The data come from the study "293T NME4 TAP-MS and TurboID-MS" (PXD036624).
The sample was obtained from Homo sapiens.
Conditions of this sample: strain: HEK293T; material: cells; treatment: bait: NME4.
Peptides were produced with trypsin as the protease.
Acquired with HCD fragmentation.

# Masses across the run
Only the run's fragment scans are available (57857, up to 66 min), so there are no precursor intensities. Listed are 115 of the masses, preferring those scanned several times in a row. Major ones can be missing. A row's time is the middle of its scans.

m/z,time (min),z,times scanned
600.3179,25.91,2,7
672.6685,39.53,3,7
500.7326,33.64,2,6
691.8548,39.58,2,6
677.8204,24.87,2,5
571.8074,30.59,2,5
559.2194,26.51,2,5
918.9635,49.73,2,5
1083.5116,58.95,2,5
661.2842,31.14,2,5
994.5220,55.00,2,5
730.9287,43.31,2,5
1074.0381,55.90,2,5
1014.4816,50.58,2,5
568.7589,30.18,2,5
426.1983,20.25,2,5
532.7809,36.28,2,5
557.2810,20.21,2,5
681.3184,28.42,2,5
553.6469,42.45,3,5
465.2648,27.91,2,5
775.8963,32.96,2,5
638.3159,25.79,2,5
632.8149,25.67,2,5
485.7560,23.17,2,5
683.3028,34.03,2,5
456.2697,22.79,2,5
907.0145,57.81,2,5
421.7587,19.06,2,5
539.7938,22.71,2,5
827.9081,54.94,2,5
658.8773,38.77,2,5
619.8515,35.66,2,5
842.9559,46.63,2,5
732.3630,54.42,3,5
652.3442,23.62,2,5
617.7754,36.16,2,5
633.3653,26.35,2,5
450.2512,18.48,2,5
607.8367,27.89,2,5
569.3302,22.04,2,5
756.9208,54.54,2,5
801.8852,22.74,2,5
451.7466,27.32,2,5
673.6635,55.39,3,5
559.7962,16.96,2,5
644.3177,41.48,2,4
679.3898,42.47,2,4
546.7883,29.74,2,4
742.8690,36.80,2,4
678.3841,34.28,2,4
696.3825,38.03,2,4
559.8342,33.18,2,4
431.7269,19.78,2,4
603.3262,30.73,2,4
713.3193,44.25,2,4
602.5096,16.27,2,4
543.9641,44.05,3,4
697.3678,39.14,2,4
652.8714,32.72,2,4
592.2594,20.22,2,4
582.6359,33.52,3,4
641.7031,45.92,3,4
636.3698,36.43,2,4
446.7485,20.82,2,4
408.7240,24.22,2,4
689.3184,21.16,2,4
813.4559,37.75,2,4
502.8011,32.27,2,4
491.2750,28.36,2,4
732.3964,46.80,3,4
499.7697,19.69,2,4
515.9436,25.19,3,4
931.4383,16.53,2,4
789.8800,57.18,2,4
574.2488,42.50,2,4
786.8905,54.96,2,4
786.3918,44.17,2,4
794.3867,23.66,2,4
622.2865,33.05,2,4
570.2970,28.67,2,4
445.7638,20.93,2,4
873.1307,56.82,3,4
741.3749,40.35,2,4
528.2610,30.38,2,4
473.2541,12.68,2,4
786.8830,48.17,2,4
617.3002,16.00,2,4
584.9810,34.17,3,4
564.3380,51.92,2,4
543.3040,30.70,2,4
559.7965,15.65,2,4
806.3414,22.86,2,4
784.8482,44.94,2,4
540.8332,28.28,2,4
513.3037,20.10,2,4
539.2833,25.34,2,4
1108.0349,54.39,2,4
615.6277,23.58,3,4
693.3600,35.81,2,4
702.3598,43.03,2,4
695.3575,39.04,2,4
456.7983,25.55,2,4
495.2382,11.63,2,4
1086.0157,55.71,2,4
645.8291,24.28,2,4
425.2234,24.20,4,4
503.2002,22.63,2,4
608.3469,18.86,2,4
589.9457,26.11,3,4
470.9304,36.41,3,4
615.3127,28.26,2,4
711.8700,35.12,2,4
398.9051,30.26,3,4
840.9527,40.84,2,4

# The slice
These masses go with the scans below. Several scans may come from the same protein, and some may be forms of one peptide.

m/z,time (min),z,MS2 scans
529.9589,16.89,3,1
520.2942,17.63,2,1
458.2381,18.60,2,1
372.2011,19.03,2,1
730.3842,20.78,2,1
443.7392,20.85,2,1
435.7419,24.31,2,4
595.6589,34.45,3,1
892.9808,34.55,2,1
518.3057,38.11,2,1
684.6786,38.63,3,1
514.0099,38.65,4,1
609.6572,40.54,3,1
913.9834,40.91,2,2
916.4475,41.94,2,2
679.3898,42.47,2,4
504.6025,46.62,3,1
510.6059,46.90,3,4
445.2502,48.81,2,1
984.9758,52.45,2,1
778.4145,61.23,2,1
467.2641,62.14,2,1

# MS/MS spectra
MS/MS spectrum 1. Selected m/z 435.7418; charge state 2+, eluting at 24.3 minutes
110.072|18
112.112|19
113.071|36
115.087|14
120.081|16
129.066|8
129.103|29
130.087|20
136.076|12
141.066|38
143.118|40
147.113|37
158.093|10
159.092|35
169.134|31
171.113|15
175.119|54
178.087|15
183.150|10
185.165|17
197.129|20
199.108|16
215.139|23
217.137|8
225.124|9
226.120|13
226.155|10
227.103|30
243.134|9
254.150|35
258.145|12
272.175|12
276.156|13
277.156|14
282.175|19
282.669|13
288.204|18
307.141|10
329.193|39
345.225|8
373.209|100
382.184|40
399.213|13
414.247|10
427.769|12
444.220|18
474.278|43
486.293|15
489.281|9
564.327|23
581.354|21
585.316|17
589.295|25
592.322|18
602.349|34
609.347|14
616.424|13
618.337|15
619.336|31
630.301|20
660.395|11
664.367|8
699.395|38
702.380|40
Ion assignments:
y1 +K 147.11
y2 +E 276.16
y3 +P 373.21
y4 +L 486.29
b2 +[Delta:H(2)C(2)]-GG 141.07
b3 +I 254.15
y1-H2O 129.10
y1-NH3 130.09
y2-H2O 258.15
a2 113.07
a3 226.16
Shortlist: {"[Delta:H(2)C(2)]-GGIMLPEK": 0.85}
From: 10 kDa heat shock protein, mitochondrial (HSPE1, P61604)

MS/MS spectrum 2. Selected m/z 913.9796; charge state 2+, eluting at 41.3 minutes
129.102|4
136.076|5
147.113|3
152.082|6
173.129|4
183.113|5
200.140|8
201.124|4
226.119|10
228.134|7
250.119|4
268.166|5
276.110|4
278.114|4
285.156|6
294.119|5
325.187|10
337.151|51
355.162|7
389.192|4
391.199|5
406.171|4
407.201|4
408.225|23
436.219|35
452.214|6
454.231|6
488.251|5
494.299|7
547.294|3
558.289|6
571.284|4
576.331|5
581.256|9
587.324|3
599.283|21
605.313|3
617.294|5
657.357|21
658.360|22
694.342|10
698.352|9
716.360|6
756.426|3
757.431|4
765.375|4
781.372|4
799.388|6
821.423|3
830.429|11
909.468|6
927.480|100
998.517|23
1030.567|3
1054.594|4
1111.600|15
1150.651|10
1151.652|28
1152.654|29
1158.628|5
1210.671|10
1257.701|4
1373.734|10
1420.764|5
Ion assignments:
y9 1030.57
y10 +Q 1158.63
y11 +V 1257.70
y12 +Y 1420.76
b2 +[Acetyl]-HN 294.12
b3 +I 407.20
b2-H2O 276.11
b3-H2O 389.19
a1 152.08
imm(Y) 136.08
Shortlist: {"[Acetyl]-HNIYVQAINYPTVPR": 0.30}
From: 5-aminolevulinate synthase, non-specific, mitochondrial (ALAS1, P13196), if the peptide is right

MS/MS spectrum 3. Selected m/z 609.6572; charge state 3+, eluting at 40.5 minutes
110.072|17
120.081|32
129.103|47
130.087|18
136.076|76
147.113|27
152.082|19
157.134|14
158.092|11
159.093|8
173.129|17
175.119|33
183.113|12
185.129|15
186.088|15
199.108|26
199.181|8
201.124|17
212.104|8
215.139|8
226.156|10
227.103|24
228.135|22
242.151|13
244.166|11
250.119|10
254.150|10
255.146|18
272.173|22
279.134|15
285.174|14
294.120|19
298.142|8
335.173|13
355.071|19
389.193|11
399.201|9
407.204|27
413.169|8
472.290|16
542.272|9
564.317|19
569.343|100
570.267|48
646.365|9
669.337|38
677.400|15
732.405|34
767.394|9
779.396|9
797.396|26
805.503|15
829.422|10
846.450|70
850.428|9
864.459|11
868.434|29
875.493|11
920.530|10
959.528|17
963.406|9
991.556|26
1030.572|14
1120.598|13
Ion assignments:
y1 +R 175.12
y2 +P 272.17
y4 +TV 472.29
y5 +P 569.34
y5^2+ 285.17
y6 +Y 732.41
y7 +N 846.45
y8 +I 959.53
y9 +A 1030.57
b2 +[Acetyl]-HN 294.12
b3 +I 407.20
b4 +Y 570.27
b5 +V 669.34
b5^2+ 335.17
b6 +Q 797.40
b6^2+ 399.20
b7 +A 868.43
y1-NH3 158.09
y2-NH3 255.15
y4-NH3^2+ 228.14
y7-NH3 829.42
b3-H2O 389.19
b7-H2O 850.43
a1 152.08
a4 542.27
AI-CO internal 157.13
TV-CO internal 173.13
TV-H2O internal 183.11
AI internal 185.13
PT internal 199.11
TV internal 201.12
imm(H) 110.07
imm(Y) 136.08
Shortlist: {"[Acetyl]-HNIYVQAINYPTVPR": 0.85}
From: 5-aminolevulinate synthase, non-specific, mitochondrial (ALAS1, P13196)

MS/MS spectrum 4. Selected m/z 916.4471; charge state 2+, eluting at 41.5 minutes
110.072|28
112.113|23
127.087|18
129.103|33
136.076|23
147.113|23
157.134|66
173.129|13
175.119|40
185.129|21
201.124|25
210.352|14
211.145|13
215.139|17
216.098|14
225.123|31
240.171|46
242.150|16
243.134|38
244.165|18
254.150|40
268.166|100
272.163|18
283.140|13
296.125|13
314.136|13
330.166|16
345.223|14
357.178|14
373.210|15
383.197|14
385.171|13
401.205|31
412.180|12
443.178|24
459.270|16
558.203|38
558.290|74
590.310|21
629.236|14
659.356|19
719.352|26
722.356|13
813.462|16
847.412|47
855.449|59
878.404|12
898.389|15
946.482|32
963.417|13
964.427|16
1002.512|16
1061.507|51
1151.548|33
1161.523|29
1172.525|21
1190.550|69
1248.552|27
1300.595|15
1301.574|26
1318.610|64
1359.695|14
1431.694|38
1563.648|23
Ion assignments:
y1 +R 175.12
y3 +AV 345.22
y4 +N 459.27
y5 +M 590.31
y6 +E 719.35
y7 +Q 847.41
y8 +V 946.48
y9 +D 1061.51
y10 +E 1190.55
y11 +Q 1318.61
y12 +L 1431.69
b3 +ASL 272.16
b4 +E 401.21
y11-H2O 1300.60
y11-NH3 1301.57
b3-H2O 254.15
b4-H2O 383.20
a3 244.17
a4 373.21
SLE internal 330.17
VQE internal 357.18
Shortlist: {"ASLELQEDVQEMNAVR": 0.98}
From: 5-aminolevulinate synthase, non-specific, mitochondrial (ALAS1, P13196)

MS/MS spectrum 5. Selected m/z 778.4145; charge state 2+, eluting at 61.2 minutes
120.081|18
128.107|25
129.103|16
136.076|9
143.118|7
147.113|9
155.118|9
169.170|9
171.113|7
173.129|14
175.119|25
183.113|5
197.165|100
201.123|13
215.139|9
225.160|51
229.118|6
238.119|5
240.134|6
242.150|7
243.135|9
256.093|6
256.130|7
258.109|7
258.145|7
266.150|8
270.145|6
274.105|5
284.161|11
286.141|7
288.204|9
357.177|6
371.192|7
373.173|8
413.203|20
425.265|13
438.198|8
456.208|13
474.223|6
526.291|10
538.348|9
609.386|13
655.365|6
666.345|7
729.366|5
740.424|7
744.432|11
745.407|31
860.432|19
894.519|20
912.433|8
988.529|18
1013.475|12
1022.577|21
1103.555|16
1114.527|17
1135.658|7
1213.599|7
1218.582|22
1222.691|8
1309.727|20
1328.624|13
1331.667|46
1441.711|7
Ion assignments:
y1 +R 175.12
y5 745.41
y6 +D 860.43
y7 +K 988.53
y8 +D 1103.56
y9 +D 1218.58
y10 +L 1331.67
b2 +[Delta:H(2)C(2)]-VV 225.16
a2 197.17
LD-CO internal 201.12
LD internal 229.12
imm(F) 120.08
imm(Y) 136.08
Shortlist: {"[Delta:H(2)C(2)]-VVLDDKDYFLFR": 0.75}
From: 10 kDa heat shock protein, mitochondrial (HSPE1, P61604), if the peptide is right

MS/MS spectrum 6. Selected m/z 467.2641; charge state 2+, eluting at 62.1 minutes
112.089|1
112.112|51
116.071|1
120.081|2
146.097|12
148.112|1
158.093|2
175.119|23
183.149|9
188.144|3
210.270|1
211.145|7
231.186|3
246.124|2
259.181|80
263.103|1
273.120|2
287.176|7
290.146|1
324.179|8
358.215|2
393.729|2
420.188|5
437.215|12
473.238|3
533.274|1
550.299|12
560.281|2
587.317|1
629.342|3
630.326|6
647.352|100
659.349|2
Ion assignments:
y1 +R 175.12
y2 +D 290.15
y3 +F 437.22
y4 +L 550.30
y5 +P 647.35
y5^2+ 324.18
b2 +[Delta:H(2)C(2)]-FL 287.18
y1-NH3 158.09
y2-NH3 273.12
y3-NH3 420.19
y4-NH3 533.27
y5-H2O 629.34
y5-NH3 630.33
a1 146.10
a2 259.18
LP-CO internal 183.15
LP internal 211.15
FD internal 263.10
PLF internal 358.22
PLFD internal 473.24
imm(R-NH3) 112.09
imm(F) 120.08
Shortlist: {"[Delta:H(2)C(2)]-FLPLFDR": 0.60}
From: 10 kDa heat shock protein, mitochondrial (HSPE1, P61604), if the peptide is right

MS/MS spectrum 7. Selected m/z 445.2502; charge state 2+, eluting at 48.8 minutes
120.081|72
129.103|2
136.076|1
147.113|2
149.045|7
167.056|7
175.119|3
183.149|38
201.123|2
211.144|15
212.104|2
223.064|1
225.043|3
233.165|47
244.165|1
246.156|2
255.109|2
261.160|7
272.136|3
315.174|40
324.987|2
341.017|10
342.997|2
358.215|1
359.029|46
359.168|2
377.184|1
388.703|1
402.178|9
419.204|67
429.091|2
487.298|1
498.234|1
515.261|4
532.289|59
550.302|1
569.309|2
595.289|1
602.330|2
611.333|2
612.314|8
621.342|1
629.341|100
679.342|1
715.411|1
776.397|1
Ion assignments:
y1 +R 175.12
y2 +D[Dehydrated] 272.14
y3 +F 419.20
y4 +L 532.29
y5 +P 629.34
y5^2+ 315.17
b2 +FL 261.16
b3 +P 358.22
y2-NH3 255.11
y3-NH3 402.18
y4-NH3 515.26
y5-H2O 611.33
y5-NH3 612.31
a2 233.17
LP-CO internal 183.15
LP internal 211.14
imm(F) 120.08
Shortlist: {"FLPLFD[Dehydrated]R": 0.90}
From: 10 kDa heat shock protein, mitochondrial (HSPE1, P61604)

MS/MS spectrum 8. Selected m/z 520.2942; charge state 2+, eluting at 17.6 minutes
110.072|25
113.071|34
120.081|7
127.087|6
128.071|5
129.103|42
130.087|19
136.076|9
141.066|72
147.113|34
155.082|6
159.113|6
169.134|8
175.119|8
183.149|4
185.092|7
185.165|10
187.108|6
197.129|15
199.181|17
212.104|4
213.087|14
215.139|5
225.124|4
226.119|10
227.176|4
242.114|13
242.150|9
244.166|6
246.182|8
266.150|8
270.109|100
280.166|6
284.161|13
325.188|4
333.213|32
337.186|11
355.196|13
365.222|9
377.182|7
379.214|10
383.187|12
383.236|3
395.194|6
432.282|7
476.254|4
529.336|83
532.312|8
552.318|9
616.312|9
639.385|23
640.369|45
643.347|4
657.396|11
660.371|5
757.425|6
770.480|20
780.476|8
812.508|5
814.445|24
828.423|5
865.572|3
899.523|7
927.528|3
Ion assignments:
y1 +K 147.11
y2 +V 246.18
y3 +S 333.21
y4 +V 432.28
y5 +P 529.34
y6 +Q 657.40
y7 +I 770.48
y8 +E 899.52
b2 +[Delta:H(2)C(2)]-GG 141.07
b3 +E 270.11
y1-H2O 129.10
y1-NH3 130.09
y6-H2O 639.39
y6-NH3 640.37
a2 113.07
a3 242.11
VS-CO internal 159.11
PV-CO internal 169.13
VS internal 187.11
PV internal 197.13
QP internal 226.12
IQ internal 242.15
PVS-H2O internal 266.15
PVS internal 284.16
QPV internal 325.19
Shortlist: {"[Delta:H(2)C(2)]-GGEIQPVSVK": 0.90}
From: 10 kDa heat shock protein, mitochondrial (HSPE1, P61604)

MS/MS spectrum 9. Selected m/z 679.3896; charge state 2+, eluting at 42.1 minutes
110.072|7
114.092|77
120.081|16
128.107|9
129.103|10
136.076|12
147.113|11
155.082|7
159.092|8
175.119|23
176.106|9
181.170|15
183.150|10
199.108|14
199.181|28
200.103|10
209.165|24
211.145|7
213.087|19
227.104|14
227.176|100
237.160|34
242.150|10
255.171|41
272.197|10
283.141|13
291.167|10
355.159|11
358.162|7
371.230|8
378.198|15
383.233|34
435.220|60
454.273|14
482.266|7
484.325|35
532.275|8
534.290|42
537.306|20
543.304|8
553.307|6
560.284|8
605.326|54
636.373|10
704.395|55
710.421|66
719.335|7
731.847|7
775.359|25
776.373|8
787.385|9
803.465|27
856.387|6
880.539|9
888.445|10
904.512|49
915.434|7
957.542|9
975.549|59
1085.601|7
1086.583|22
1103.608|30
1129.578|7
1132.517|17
Ion assignments:
y1 +K 147.11
y3 +GS 291.17
y4 +S 378.20
y5 +G 435.22
y6 +V 534.29
y7 +A 605.33
y8 +V 704.40
y9 +V 803.47
y10 +T 904.51
y11 +A 975.55
y12 +Q 1103.61
b2 +[Acetyl]-VL 255.17
b3 +Q 383.23
y1-H2O 129.10
y11-H2O 957.54
y12-H2O 1085.60
y12-NH3 1086.58
y12-H2O^2+ 543.30
b2-H2O 237.16
b5-H2O 537.31
b6-H2O 636.37
a1 114.09
a2 227.18
QA internal 200.10
LQ internal 242.15
ATVV internal 371.23
Shortlist: {"[Acetyl]-VLQATVVAVGSGSK": 0.70}
From: 10 kDa heat shock protein, mitochondrial (HSPE1, P61604), if the peptide is right

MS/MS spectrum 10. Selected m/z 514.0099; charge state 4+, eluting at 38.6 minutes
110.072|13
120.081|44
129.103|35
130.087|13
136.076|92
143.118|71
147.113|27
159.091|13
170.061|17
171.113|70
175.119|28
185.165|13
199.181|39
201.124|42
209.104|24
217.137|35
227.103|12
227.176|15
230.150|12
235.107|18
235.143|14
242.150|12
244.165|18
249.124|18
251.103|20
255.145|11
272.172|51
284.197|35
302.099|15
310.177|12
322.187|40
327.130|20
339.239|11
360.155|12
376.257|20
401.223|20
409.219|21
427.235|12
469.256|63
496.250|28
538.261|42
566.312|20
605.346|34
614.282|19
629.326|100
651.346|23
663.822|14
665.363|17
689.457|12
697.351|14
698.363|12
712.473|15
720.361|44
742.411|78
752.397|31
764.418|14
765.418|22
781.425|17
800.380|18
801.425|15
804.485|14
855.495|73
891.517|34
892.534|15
Ion assignments:
y1 +K 147.11
y3 +TK 376.26
y6 +SLI 689.46
y7 +D 804.49
y8 +S 891.52
b2 +AH 209.10
b3 +I 322.19
b4 +F 469.26
b5 +P 566.31
b6 +M 697.35
y1-H2O 129.10
y1-NH3 130.09
ADD internal 302.10
imm(H) 110.07
imm(F) 120.08
imm(Y) 136.08
Shortlist: {"AHIFPMADDYSDSLITKK selected as M+1": 0.99}
From: 5-aminolevulinate synthase, non-specific, mitochondrial (ALAS1, P13196)

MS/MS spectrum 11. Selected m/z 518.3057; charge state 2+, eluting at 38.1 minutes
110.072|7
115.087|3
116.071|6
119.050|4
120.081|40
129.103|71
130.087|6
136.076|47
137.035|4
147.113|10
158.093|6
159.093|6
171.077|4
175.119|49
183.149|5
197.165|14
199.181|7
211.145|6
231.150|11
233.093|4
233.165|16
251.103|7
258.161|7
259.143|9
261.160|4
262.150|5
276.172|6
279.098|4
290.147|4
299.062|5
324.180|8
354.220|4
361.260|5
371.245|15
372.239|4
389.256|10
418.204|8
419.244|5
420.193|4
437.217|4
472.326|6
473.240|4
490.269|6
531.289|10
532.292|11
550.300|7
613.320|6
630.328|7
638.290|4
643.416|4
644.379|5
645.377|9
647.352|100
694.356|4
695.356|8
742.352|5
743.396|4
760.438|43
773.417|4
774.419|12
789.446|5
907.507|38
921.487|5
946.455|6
Ion assignments:
y1 +R 175.12
y2 +D 290.15
y3 +F 437.22
y4 +L 550.30
y5 +P 647.35
y5^2+ 324.18
y6 +L 760.44
y7 +F 907.51
b2 +KF 276.17
b3 +L 389.26
y1-NH3 158.09
y3-NH3 420.19
y4-H2O 532.29
y5-NH3 630.33
b2-H2O 258.16
b2-NH3 259.14
b3-H2O 371.25
a3 361.26
LP-CO internal 183.15
LP internal 211.15
FL-CO internal 233.17
FL internal 261.16
PLFD internal 473.24
imm(F) 120.08
Shortlist: {"KFLPLFDR": 0.99}
From: 10 kDa heat shock protein, mitochondrial (HSPE1, P61604)

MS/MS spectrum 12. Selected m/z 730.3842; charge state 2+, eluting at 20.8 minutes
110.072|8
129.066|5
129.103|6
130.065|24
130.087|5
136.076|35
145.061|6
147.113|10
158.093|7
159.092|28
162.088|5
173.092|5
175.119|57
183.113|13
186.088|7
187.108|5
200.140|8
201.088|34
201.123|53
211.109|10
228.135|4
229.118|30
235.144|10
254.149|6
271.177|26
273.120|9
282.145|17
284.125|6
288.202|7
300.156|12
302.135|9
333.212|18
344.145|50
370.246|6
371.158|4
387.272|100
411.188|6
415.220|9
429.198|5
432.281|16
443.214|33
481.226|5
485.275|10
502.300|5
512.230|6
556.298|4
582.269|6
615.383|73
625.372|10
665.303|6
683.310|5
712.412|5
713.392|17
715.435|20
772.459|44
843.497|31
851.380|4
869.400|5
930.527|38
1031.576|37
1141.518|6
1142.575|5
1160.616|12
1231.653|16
Ion assignments:
y1 +K 147.11
y3 +SV 333.21
y4 +V 432.28
y7 +PSV 715.44
y8 +G 772.46
y9 +A 843.50
y10 +S 930.53
y11 +T 1031.58
y12 +E 1160.62
y13 +A 1231.65
b2 +EV 229.12
b3 +A 300.16
b4 +E 429.20
y1-H2O 129.10
y1-NH3 130.09
b2-H2O 211.11
b3-H2O 282.15
b4-H2O 411.19
a2 201.12
AET-H2O internal 284.13
AET internal 302.14
Shortlist: {"EVAETSAGPSVVSVK": 0.99}
From: 5-aminolevulinate synthase, non-specific, mitochondrial (ALAS1, P13196)

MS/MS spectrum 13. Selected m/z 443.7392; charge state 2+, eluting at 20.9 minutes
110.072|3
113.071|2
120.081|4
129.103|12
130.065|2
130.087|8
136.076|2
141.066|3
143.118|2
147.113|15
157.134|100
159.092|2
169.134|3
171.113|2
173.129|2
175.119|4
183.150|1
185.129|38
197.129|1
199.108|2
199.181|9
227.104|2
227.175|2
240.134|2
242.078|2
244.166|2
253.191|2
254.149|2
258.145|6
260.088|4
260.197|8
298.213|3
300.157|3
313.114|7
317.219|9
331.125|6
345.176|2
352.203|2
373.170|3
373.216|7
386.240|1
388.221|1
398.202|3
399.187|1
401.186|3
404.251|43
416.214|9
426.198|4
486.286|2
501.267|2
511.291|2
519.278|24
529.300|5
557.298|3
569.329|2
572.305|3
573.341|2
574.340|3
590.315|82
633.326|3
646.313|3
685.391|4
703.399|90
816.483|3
Ion assignments:
y1 +K 147.11
y4 +LPE 486.29
y5 +M[Oxidation] 633.33
b2 +[Delta:H(2)C(2)]-GG 141.07
b3 +I 254.15
b4 +M[Oxidation] 401.19
y1-H2O 129.10
y1-NH3 130.09
y2-H2O 258.15
y5-CH4SO 569.33
a2 113.07
Shortlist: {"[Delta:H(2)C(2)]-GGIM[Oxidation]LPEK": 0.35}
From: 10 kDa heat shock protein, mitochondrial (HSPE1, P61604), if the peptide is right

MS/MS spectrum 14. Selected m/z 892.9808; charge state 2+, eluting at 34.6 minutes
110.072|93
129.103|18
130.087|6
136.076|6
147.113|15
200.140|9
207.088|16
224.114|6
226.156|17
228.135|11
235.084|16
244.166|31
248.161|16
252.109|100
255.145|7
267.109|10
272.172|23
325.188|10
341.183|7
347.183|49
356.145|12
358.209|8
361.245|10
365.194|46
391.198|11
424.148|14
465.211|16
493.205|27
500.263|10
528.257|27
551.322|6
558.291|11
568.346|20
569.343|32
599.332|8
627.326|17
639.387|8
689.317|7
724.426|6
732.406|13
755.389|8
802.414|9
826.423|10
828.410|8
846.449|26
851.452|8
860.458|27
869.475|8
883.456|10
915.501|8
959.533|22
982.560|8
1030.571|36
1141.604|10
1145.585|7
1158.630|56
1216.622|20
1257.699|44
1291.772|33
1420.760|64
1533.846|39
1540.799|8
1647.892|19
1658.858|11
Against scan 3, this peptide measures about 42.00 Da lighter. Recurring here: scan 3's y2, y5, y6, y7, y8 and y9. Shifted by that mass: that scan's b3 to 365.19, b4 to 528.26, b5 to 627.33, b6 to 755.39, b7 to 826.42.
Ion assignments:
y2 +PR 272.17
y5 +PTV 569.34
y6 +Y 732.41
y7 +N 846.45
y8 +I 959.53
y9 +A 1030.57
y10 +Q 1158.63
y11 +V 1257.70
y12 +Y 1420.76
y13 +I 1533.85
y14 +N 1647.89
b2 +HN 252.11
b3 +I 365.19
b4 +Y 528.26
b5 +V 627.33
b6 +Q 755.39
b7 +A 826.42
b10 +INY 1216.62
y2-NH3 255.15
y10-NH3 1141.60
b2-NH3 235.08
b3-H2O 347.18
a2 224.11
a4 500.26
a5 599.33
NI-CO internal 200.14
NI internal 228.14
NIY internal 391.20
imm(H) 110.07
imm(Y) 136.08
Shortlist: {"HNIYVQAINYPTVPR": 0.99}
From: 5-aminolevulinate synthase, non-specific, mitochondrial (ALAS1, P13196)

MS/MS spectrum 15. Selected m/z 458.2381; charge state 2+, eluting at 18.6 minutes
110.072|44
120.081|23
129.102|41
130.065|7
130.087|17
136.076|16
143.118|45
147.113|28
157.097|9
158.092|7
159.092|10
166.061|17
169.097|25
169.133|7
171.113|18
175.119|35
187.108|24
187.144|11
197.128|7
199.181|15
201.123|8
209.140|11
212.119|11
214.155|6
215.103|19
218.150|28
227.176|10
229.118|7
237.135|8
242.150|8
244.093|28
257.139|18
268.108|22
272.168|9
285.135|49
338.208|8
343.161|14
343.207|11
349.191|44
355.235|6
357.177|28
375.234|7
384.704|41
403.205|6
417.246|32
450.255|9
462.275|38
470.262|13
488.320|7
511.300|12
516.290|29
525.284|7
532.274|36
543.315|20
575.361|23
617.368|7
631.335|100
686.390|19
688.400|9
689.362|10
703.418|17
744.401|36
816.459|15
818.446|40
Ion assignments:
y1 +R 175.12
y3 +LE 417.25
y4 +D 532.27
y6^2+ +HV 384.70
b2 +FH 285.14
y1-NH3 158.09
a2 257.14
imm(H) 110.07
imm(F) 120.08
Shortlist: {"FHVDLER": 0.99}
From: 5-aminolevulinate synthase, non-specific, mitochondrial (ALAS1, P13196)
Further peaks fit a co-eluting peptide: VGAAEIISR (2+), giving b2 157.10, y3 375.23, y4 488.32, y6 688.40, y8 816.46

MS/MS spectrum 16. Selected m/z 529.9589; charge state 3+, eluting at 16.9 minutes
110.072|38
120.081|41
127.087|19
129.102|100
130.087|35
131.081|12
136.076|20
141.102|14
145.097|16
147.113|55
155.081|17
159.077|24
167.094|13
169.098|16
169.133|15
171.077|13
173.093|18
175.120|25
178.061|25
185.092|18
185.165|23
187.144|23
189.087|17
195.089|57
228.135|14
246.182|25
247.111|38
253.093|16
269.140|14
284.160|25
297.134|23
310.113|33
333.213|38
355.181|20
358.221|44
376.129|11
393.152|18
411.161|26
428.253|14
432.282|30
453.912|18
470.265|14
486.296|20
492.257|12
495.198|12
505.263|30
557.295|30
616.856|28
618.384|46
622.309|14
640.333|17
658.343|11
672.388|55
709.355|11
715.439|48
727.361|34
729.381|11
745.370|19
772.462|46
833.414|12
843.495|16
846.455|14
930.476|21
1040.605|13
Relative to scan 12, this peptide measures about 128.10 Da heavier. Shared peaks include scan 12's y1, y3, y4, y7, y8 and y9. Shifted by that mass: scan 12's b3 to 428.25 (b4 here), b4 to 557.30 (b5 here).
Ion assignments:
y1 +K 147.11
y2 +V 246.18
y3 +S 333.21
y4 +V 432.28
y6 +SV 618.38
y7 +P 715.44
y7^2+ 358.22
y8 +G 772.46
y9 +A 843.50
b4 428.25
b5 +E 557.30
b6 +T 658.34
b7 +S 745.37
y1-H2O 129.10
y1-NH3 130.09
b6-H2O 640.33
b7-H2O 727.36
PSV internal 284.16
PSVVS internal 470.27
Shortlist: {"KEVAETSAGPSVVSVK": 0.99}
From: 5-aminolevulinate synthase, non-specific, mitochondrial (ALAS1, P13196)

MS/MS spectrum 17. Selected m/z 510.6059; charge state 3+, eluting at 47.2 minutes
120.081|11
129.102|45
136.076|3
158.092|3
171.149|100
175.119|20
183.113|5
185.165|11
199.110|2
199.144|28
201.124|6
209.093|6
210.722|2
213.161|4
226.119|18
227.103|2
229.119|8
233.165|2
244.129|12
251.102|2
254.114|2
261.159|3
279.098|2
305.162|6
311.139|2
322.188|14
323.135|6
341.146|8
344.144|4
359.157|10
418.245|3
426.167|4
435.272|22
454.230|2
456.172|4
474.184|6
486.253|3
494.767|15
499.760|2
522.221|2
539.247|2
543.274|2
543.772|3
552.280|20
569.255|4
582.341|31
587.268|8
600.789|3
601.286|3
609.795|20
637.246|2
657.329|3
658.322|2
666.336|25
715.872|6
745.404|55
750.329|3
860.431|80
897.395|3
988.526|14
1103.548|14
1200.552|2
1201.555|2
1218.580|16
Ion assignments:
y1 +R 175.12
y2 +F 322.19
y3 +L 435.27
y4 +F 582.34
y5 +Y 745.40
y6 +D 860.43
y7 +K 988.53
y7^2+ 494.77
y8 +D 1103.55
y8^2+ 552.28
y9 +D 1218.58
y9^2+ 609.80
y10^2+ +L 666.34
y11^2+ +V 715.87
b2 +VV 199.14
y1-NH3 158.09
y2-NH3 305.16
y3-NH3 418.25
y7-NH3^2+ 486.25
y8-H2O^2+ 543.27
y8-NH3^2+ 543.77
y9-NH3 1201.56
y9-H2O^2+ 600.79
y9-NH3^2+ 601.29
y10-H2O^2+ 657.33
a2 171.15
VL-CO internal 185.17
LD-CO internal 201.12
VL internal 213.16
LD internal 229.12
FL-CO internal 233.17
DK internal 244.13
DY-CO internal 251.10
FL internal 261.16
DY internal 279.10
YF internal 311.14
LDD internal 344.14
DDK internal 359.16
DYF internal 426.17
DDKD internal 474.18
DKDY internal 522.22
DYFL internal 539.25
imm(F) 120.08
imm(Y) 136.08
Shortlist: {"VVLDDKDYFLFR": 0.99}
From: 10 kDa heat shock protein, mitochondrial (HSPE1, P61604)

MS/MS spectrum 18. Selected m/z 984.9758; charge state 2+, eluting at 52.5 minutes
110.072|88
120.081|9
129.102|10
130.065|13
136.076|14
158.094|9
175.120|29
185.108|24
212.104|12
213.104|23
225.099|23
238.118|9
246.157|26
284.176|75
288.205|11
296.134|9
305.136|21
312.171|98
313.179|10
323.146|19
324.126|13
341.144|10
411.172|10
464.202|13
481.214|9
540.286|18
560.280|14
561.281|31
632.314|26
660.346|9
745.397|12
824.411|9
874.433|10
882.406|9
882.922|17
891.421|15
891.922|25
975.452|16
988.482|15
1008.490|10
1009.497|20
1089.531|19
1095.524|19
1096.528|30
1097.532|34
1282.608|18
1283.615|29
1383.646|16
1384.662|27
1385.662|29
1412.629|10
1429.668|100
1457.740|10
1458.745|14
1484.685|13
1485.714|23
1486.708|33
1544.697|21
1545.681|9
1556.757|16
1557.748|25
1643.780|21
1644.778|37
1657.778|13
Ion assignments:
y1 +R 175.12
y5 561.28
y6 +A 632.31
y7 +I 745.40
y8 +E 874.43
y9 +N 988.48
y10 +T 1089.53
y13 +PNE 1429.67
y14 +D 1544.70
y15 +L 1657.78
b2 +[Delta:H(2)C(2)]-VW 312.17
b4 +LD 540.29
b9 1095.52
y1-NH3 158.09
y13-NH3 1412.63
a2 284.18
PNE internal 341.14
Shortlist: {"[Delta:H(2)C(2)]-VWLDPNETNEIANANSR": 0.85}
From: Large ribosomal subunit protein eL19 (RPL19, P84098)

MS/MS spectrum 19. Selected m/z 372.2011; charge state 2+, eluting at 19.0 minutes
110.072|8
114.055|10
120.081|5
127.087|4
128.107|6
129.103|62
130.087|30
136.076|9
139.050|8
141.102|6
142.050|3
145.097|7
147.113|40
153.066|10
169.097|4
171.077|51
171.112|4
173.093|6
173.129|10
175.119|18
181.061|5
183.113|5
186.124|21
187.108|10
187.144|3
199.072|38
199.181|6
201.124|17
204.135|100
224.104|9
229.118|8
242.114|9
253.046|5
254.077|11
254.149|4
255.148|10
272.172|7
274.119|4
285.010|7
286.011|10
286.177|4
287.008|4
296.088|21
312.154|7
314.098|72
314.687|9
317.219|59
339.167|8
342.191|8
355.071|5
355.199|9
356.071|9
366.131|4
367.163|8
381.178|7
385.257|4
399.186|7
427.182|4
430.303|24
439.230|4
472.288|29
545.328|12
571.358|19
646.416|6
Ion assignments:
y1 +K 147.11
y2 +G 204.14
y3 +L 317.22
y4 +I 430.30
y5 +D 545.33
b1 +[Delta:H(2)C(2)]-D 142.05
b2 +G 199.07
b3 +D 314.10
b4 +I 427.18
y1-H2O 129.10
y1-NH3 130.09
y2-H2O 186.12
y2-NH3 187.11
b2-H2O 181.06
b3-H2O 296.09
a1 114.06
a2 171.08
a4 399.19
LG internal 171.11
DI-CO internal 201.12
DI internal 229.12
Shortlist: {"[Delta:H(2)C(2)]-DGDILGK": 0.80}
From: 10 kDa heat shock protein, mitochondrial (HSPE1, P61604) (or a close relative), if the peptide is right

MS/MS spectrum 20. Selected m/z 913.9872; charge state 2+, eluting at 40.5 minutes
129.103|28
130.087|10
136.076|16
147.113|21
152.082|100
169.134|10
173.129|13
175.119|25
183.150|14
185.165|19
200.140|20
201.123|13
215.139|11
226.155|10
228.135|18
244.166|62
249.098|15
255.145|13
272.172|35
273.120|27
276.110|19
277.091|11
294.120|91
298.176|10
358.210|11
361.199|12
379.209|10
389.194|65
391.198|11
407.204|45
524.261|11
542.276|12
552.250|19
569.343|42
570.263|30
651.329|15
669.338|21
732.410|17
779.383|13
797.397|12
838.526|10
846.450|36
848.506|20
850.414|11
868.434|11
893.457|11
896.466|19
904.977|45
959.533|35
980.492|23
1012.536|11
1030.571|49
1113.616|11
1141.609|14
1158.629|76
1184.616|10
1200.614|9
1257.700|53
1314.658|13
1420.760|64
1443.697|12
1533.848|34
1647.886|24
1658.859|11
Same neutral mass as scan 3, in a different charge state and at about the same time. Recurring here: scan 3's b7, y1, y2, y5, y6, y7, y8 and y9.
Ion assignments:
y1 +R 175.12
y2 +P 272.17
y5 +PTV 569.34
y6 +Y 732.41
y7 +N 846.45
y8 +I 959.53
y9 +A 1030.57
y10 +Q 1158.63
y11 +V 1257.70
y12 +Y 1420.76
y13 +I 1533.85
y14 +N 1647.89
b2 +[Acetyl]-HN 294.12
b3 +I 407.20
b4 +Y 570.26
b5 +V 669.34
b6 +Q 797.40
b7 +A 868.43
y2-NH3 255.15
y10-NH3 1141.61
b2-H2O 276.11
b2-NH3 277.09
b3-H2O 389.19
b5-H2O 651.33
b6-H2O 779.38
a1 152.08
a3 379.21
a4 542.28
precursor-H2O^2+ 904.98
TV-CO internal 173.13
NI-CO internal 200.14
TV internal 201.12
NI internal 228.14
PTV internal 298.18
NIY internal 391.20
imm(Y) 136.08
Shortlist: {"[Acetyl]-HNIYVQAINYPTVPR": 0.90}
From: 5-aminolevulinate synthase, non-specific, mitochondrial (ALAS1, P13196)

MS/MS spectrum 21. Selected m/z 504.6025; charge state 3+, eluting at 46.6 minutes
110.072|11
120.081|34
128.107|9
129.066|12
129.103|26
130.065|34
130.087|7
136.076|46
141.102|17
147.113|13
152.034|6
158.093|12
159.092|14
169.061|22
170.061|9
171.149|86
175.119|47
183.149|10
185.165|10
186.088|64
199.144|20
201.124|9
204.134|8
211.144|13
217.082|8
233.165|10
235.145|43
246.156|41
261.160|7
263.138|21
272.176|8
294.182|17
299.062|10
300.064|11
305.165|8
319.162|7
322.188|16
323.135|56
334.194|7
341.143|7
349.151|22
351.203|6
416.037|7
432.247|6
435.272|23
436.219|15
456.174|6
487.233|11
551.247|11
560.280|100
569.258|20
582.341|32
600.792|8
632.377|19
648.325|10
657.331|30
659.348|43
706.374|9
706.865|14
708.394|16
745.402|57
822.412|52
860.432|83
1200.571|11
Ion assignments:
y1 +R 175.12
y2 +F 322.19
y3 +L 435.27
y4 +F 582.34
y5 +Y 745.40
y6 +D 860.43
y9 +D[Dehydrated]DK 1200.57
y9^2+ 600.79
y10^2+ +L 657.33
y11^2+ +V 706.87
b2 +VV 199.14
y1-NH3 158.09
y2-NH3 305.17
y10-H2O^2+ 648.33
a2 171.15
D[Dehydrated]DKD internal 456.17
imm(F) 120.08
imm(Y) 136.08
Shortlist: {"VVLD[Dehydrated]DKDYFLFR": 0.45, "VVLDD[Dehydrated]KDYFLFR": 0.45}
From: 10 kDa heat shock protein, mitochondrial (HSPE1, P61604)

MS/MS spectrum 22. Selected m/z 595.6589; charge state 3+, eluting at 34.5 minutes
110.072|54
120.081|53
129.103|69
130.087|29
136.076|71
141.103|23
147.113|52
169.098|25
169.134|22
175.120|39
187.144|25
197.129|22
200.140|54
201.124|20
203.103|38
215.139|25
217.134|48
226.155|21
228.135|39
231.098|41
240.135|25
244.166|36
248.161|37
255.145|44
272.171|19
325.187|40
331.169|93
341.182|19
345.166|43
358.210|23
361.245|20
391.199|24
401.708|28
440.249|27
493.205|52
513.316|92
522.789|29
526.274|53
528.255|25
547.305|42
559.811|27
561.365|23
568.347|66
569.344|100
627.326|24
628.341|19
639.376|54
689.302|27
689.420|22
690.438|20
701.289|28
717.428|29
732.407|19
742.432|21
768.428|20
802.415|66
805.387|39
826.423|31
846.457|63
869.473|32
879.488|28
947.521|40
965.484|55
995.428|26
The same neutral mass as scan 14, at another charge and at about the same time. Shared peaks include scan 14's b4, b5, b7, y2, y5, y6 and y7.
Ion assignments:
y1 +R 175.12
y2 +P 272.17
y5 +PTV 569.34
y6 +Y 732.41
y7 +N 846.46
b4 528.26
b5 +V 627.33
b7 +QA 826.42
y2-NH3 255.15
y4-NH3^2+ 228.14
NIY internal 391.20
imm(H) 110.07
imm(Y) 136.08
Shortlist: {"HNIYVQAINYPTVPR": 0.90}
From: 5-aminolevulinate synthase, non-specific, mitochondrial (ALAS1, P13196)

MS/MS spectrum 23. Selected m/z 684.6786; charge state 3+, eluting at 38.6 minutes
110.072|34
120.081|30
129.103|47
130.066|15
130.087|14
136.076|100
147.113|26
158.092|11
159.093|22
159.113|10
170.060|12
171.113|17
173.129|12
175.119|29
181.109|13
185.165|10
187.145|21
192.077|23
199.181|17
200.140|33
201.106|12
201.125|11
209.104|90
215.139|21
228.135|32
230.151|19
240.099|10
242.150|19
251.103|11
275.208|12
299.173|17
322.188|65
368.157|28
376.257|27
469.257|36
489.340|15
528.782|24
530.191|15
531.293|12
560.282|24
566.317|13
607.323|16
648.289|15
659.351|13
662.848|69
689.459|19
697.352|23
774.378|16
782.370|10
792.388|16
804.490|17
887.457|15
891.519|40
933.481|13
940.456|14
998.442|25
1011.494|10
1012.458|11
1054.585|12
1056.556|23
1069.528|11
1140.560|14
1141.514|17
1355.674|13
Ion assignments:
y1 +K 147.11
y2 +K 275.21
y3 +T 376.26
y4 +I 489.34
y6 +SL 689.46
y7 +D 804.49
y8 +S 891.52
y9 +Y 1054.59
y12 +ADD 1355.67
y14^2+ +PM 792.39
b2 +AH 209.10
b3 +I 322.19
b4 +F 469.26
b5 +P 566.32
b6 +M 697.35
b9 +ADD 998.44
y1-H2O 129.10
y1-NH3 130.09
a2 181.11
SL-CO internal 173.13
IT-CO internal 187.15
SL internal 201.13
IT internal 215.14
TK internal 230.15
YS internal 251.10
PMADD internal 530.19
imm(H) 110.07
imm(F) 120.08
imm(Y) 136.08
Shortlist: {"AHIFPMADDYSDSLITKK": 0.99}
From: 5-aminolevulinate synthase, non-specific, mitochondrial (ALAS1, P13196)

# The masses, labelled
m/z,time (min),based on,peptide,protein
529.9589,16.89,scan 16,KEVAETSAGPSVVSVK,ALAS1
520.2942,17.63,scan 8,[Delta:H(2)C(2)]-GGEIQPVSVK,HSPE1
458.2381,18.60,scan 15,FHVDLER,ALAS1
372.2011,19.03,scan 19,[Delta:H(2)C(2)]-DGDILGK (uncertain),"HSPE1 (or a close relative), if the peptide is right"
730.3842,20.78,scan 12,EVAETSAGPSVVSVK,ALAS1
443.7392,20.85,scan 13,[Delta:H(2)C(2)]-GGIM[Oxidation]LPEK (only a guess),"HSPE1, if the peptide is right"
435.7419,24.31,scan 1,[Delta:H(2)C(2)]-GGIMLPEK,HSPE1
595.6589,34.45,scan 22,HNIYVQAINYPTVPR,ALAS1
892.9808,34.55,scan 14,HNIYVQAINYPTVPR,ALAS1
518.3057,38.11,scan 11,KFLPLFDR,HSPE1
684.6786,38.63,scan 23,AHIFPMADDYSDSLITKK,ALAS1
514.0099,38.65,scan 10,AHIFPMADDYSDSLITKK selected as M+1,ALAS1
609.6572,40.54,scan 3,[Acetyl]-HNIYVQAINYPTVPR,ALAS1
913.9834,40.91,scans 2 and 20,[Acetyl]-HNIYVQAINYPTVPR,ALAS1
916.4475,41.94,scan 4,ASLELQEDVQEMNAVR,ALAS1
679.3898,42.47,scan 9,[Acetyl]-VLQATVVAVGSGSK (uncertain),"HSPE1, if the peptide is right"
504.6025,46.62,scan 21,VVLD[Dehydrated]DKDYFLFR (site uncertain),HSPE1
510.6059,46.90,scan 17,VVLDDKDYFLFR,HSPE1
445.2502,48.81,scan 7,FLPLFD[Dehydrated]R,HSPE1
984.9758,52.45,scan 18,[Delta:H(2)C(2)]-VWLDPNETNEIANANSR,RPL19
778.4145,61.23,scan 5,[Delta:H(2)C(2)]-VVLDDKDYFLFR (uncertain),"HSPE1, if the peptide is right"
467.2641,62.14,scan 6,[Delta:H(2)C(2)]-FLPLFDR (uncertain),"HSPE1, if the peptide is right"

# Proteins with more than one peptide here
- Scans 1, 7, 8, 11, 17 and 21: 5 peptides of 10 kDa heat shock protein, mitochondrial (HSPE1, P61604). These scans cover residues 8-15, 29-36, 57-66 and 81-92 of its 102 residues. Scans 5, 6, 9, 13 and 19 may belong here too.
- Scans 3, 4, 10, 12, 14, 15, 16, 20, 22 and 23: 6 peptides of 5-aminolevulinate synthase, non-specific, mitochondrial (ALAS1, P13196). These scans cover residues 126-157, 226-243, 289-295 and 551-565 of its 640 residues. Scan 2 may belong here too.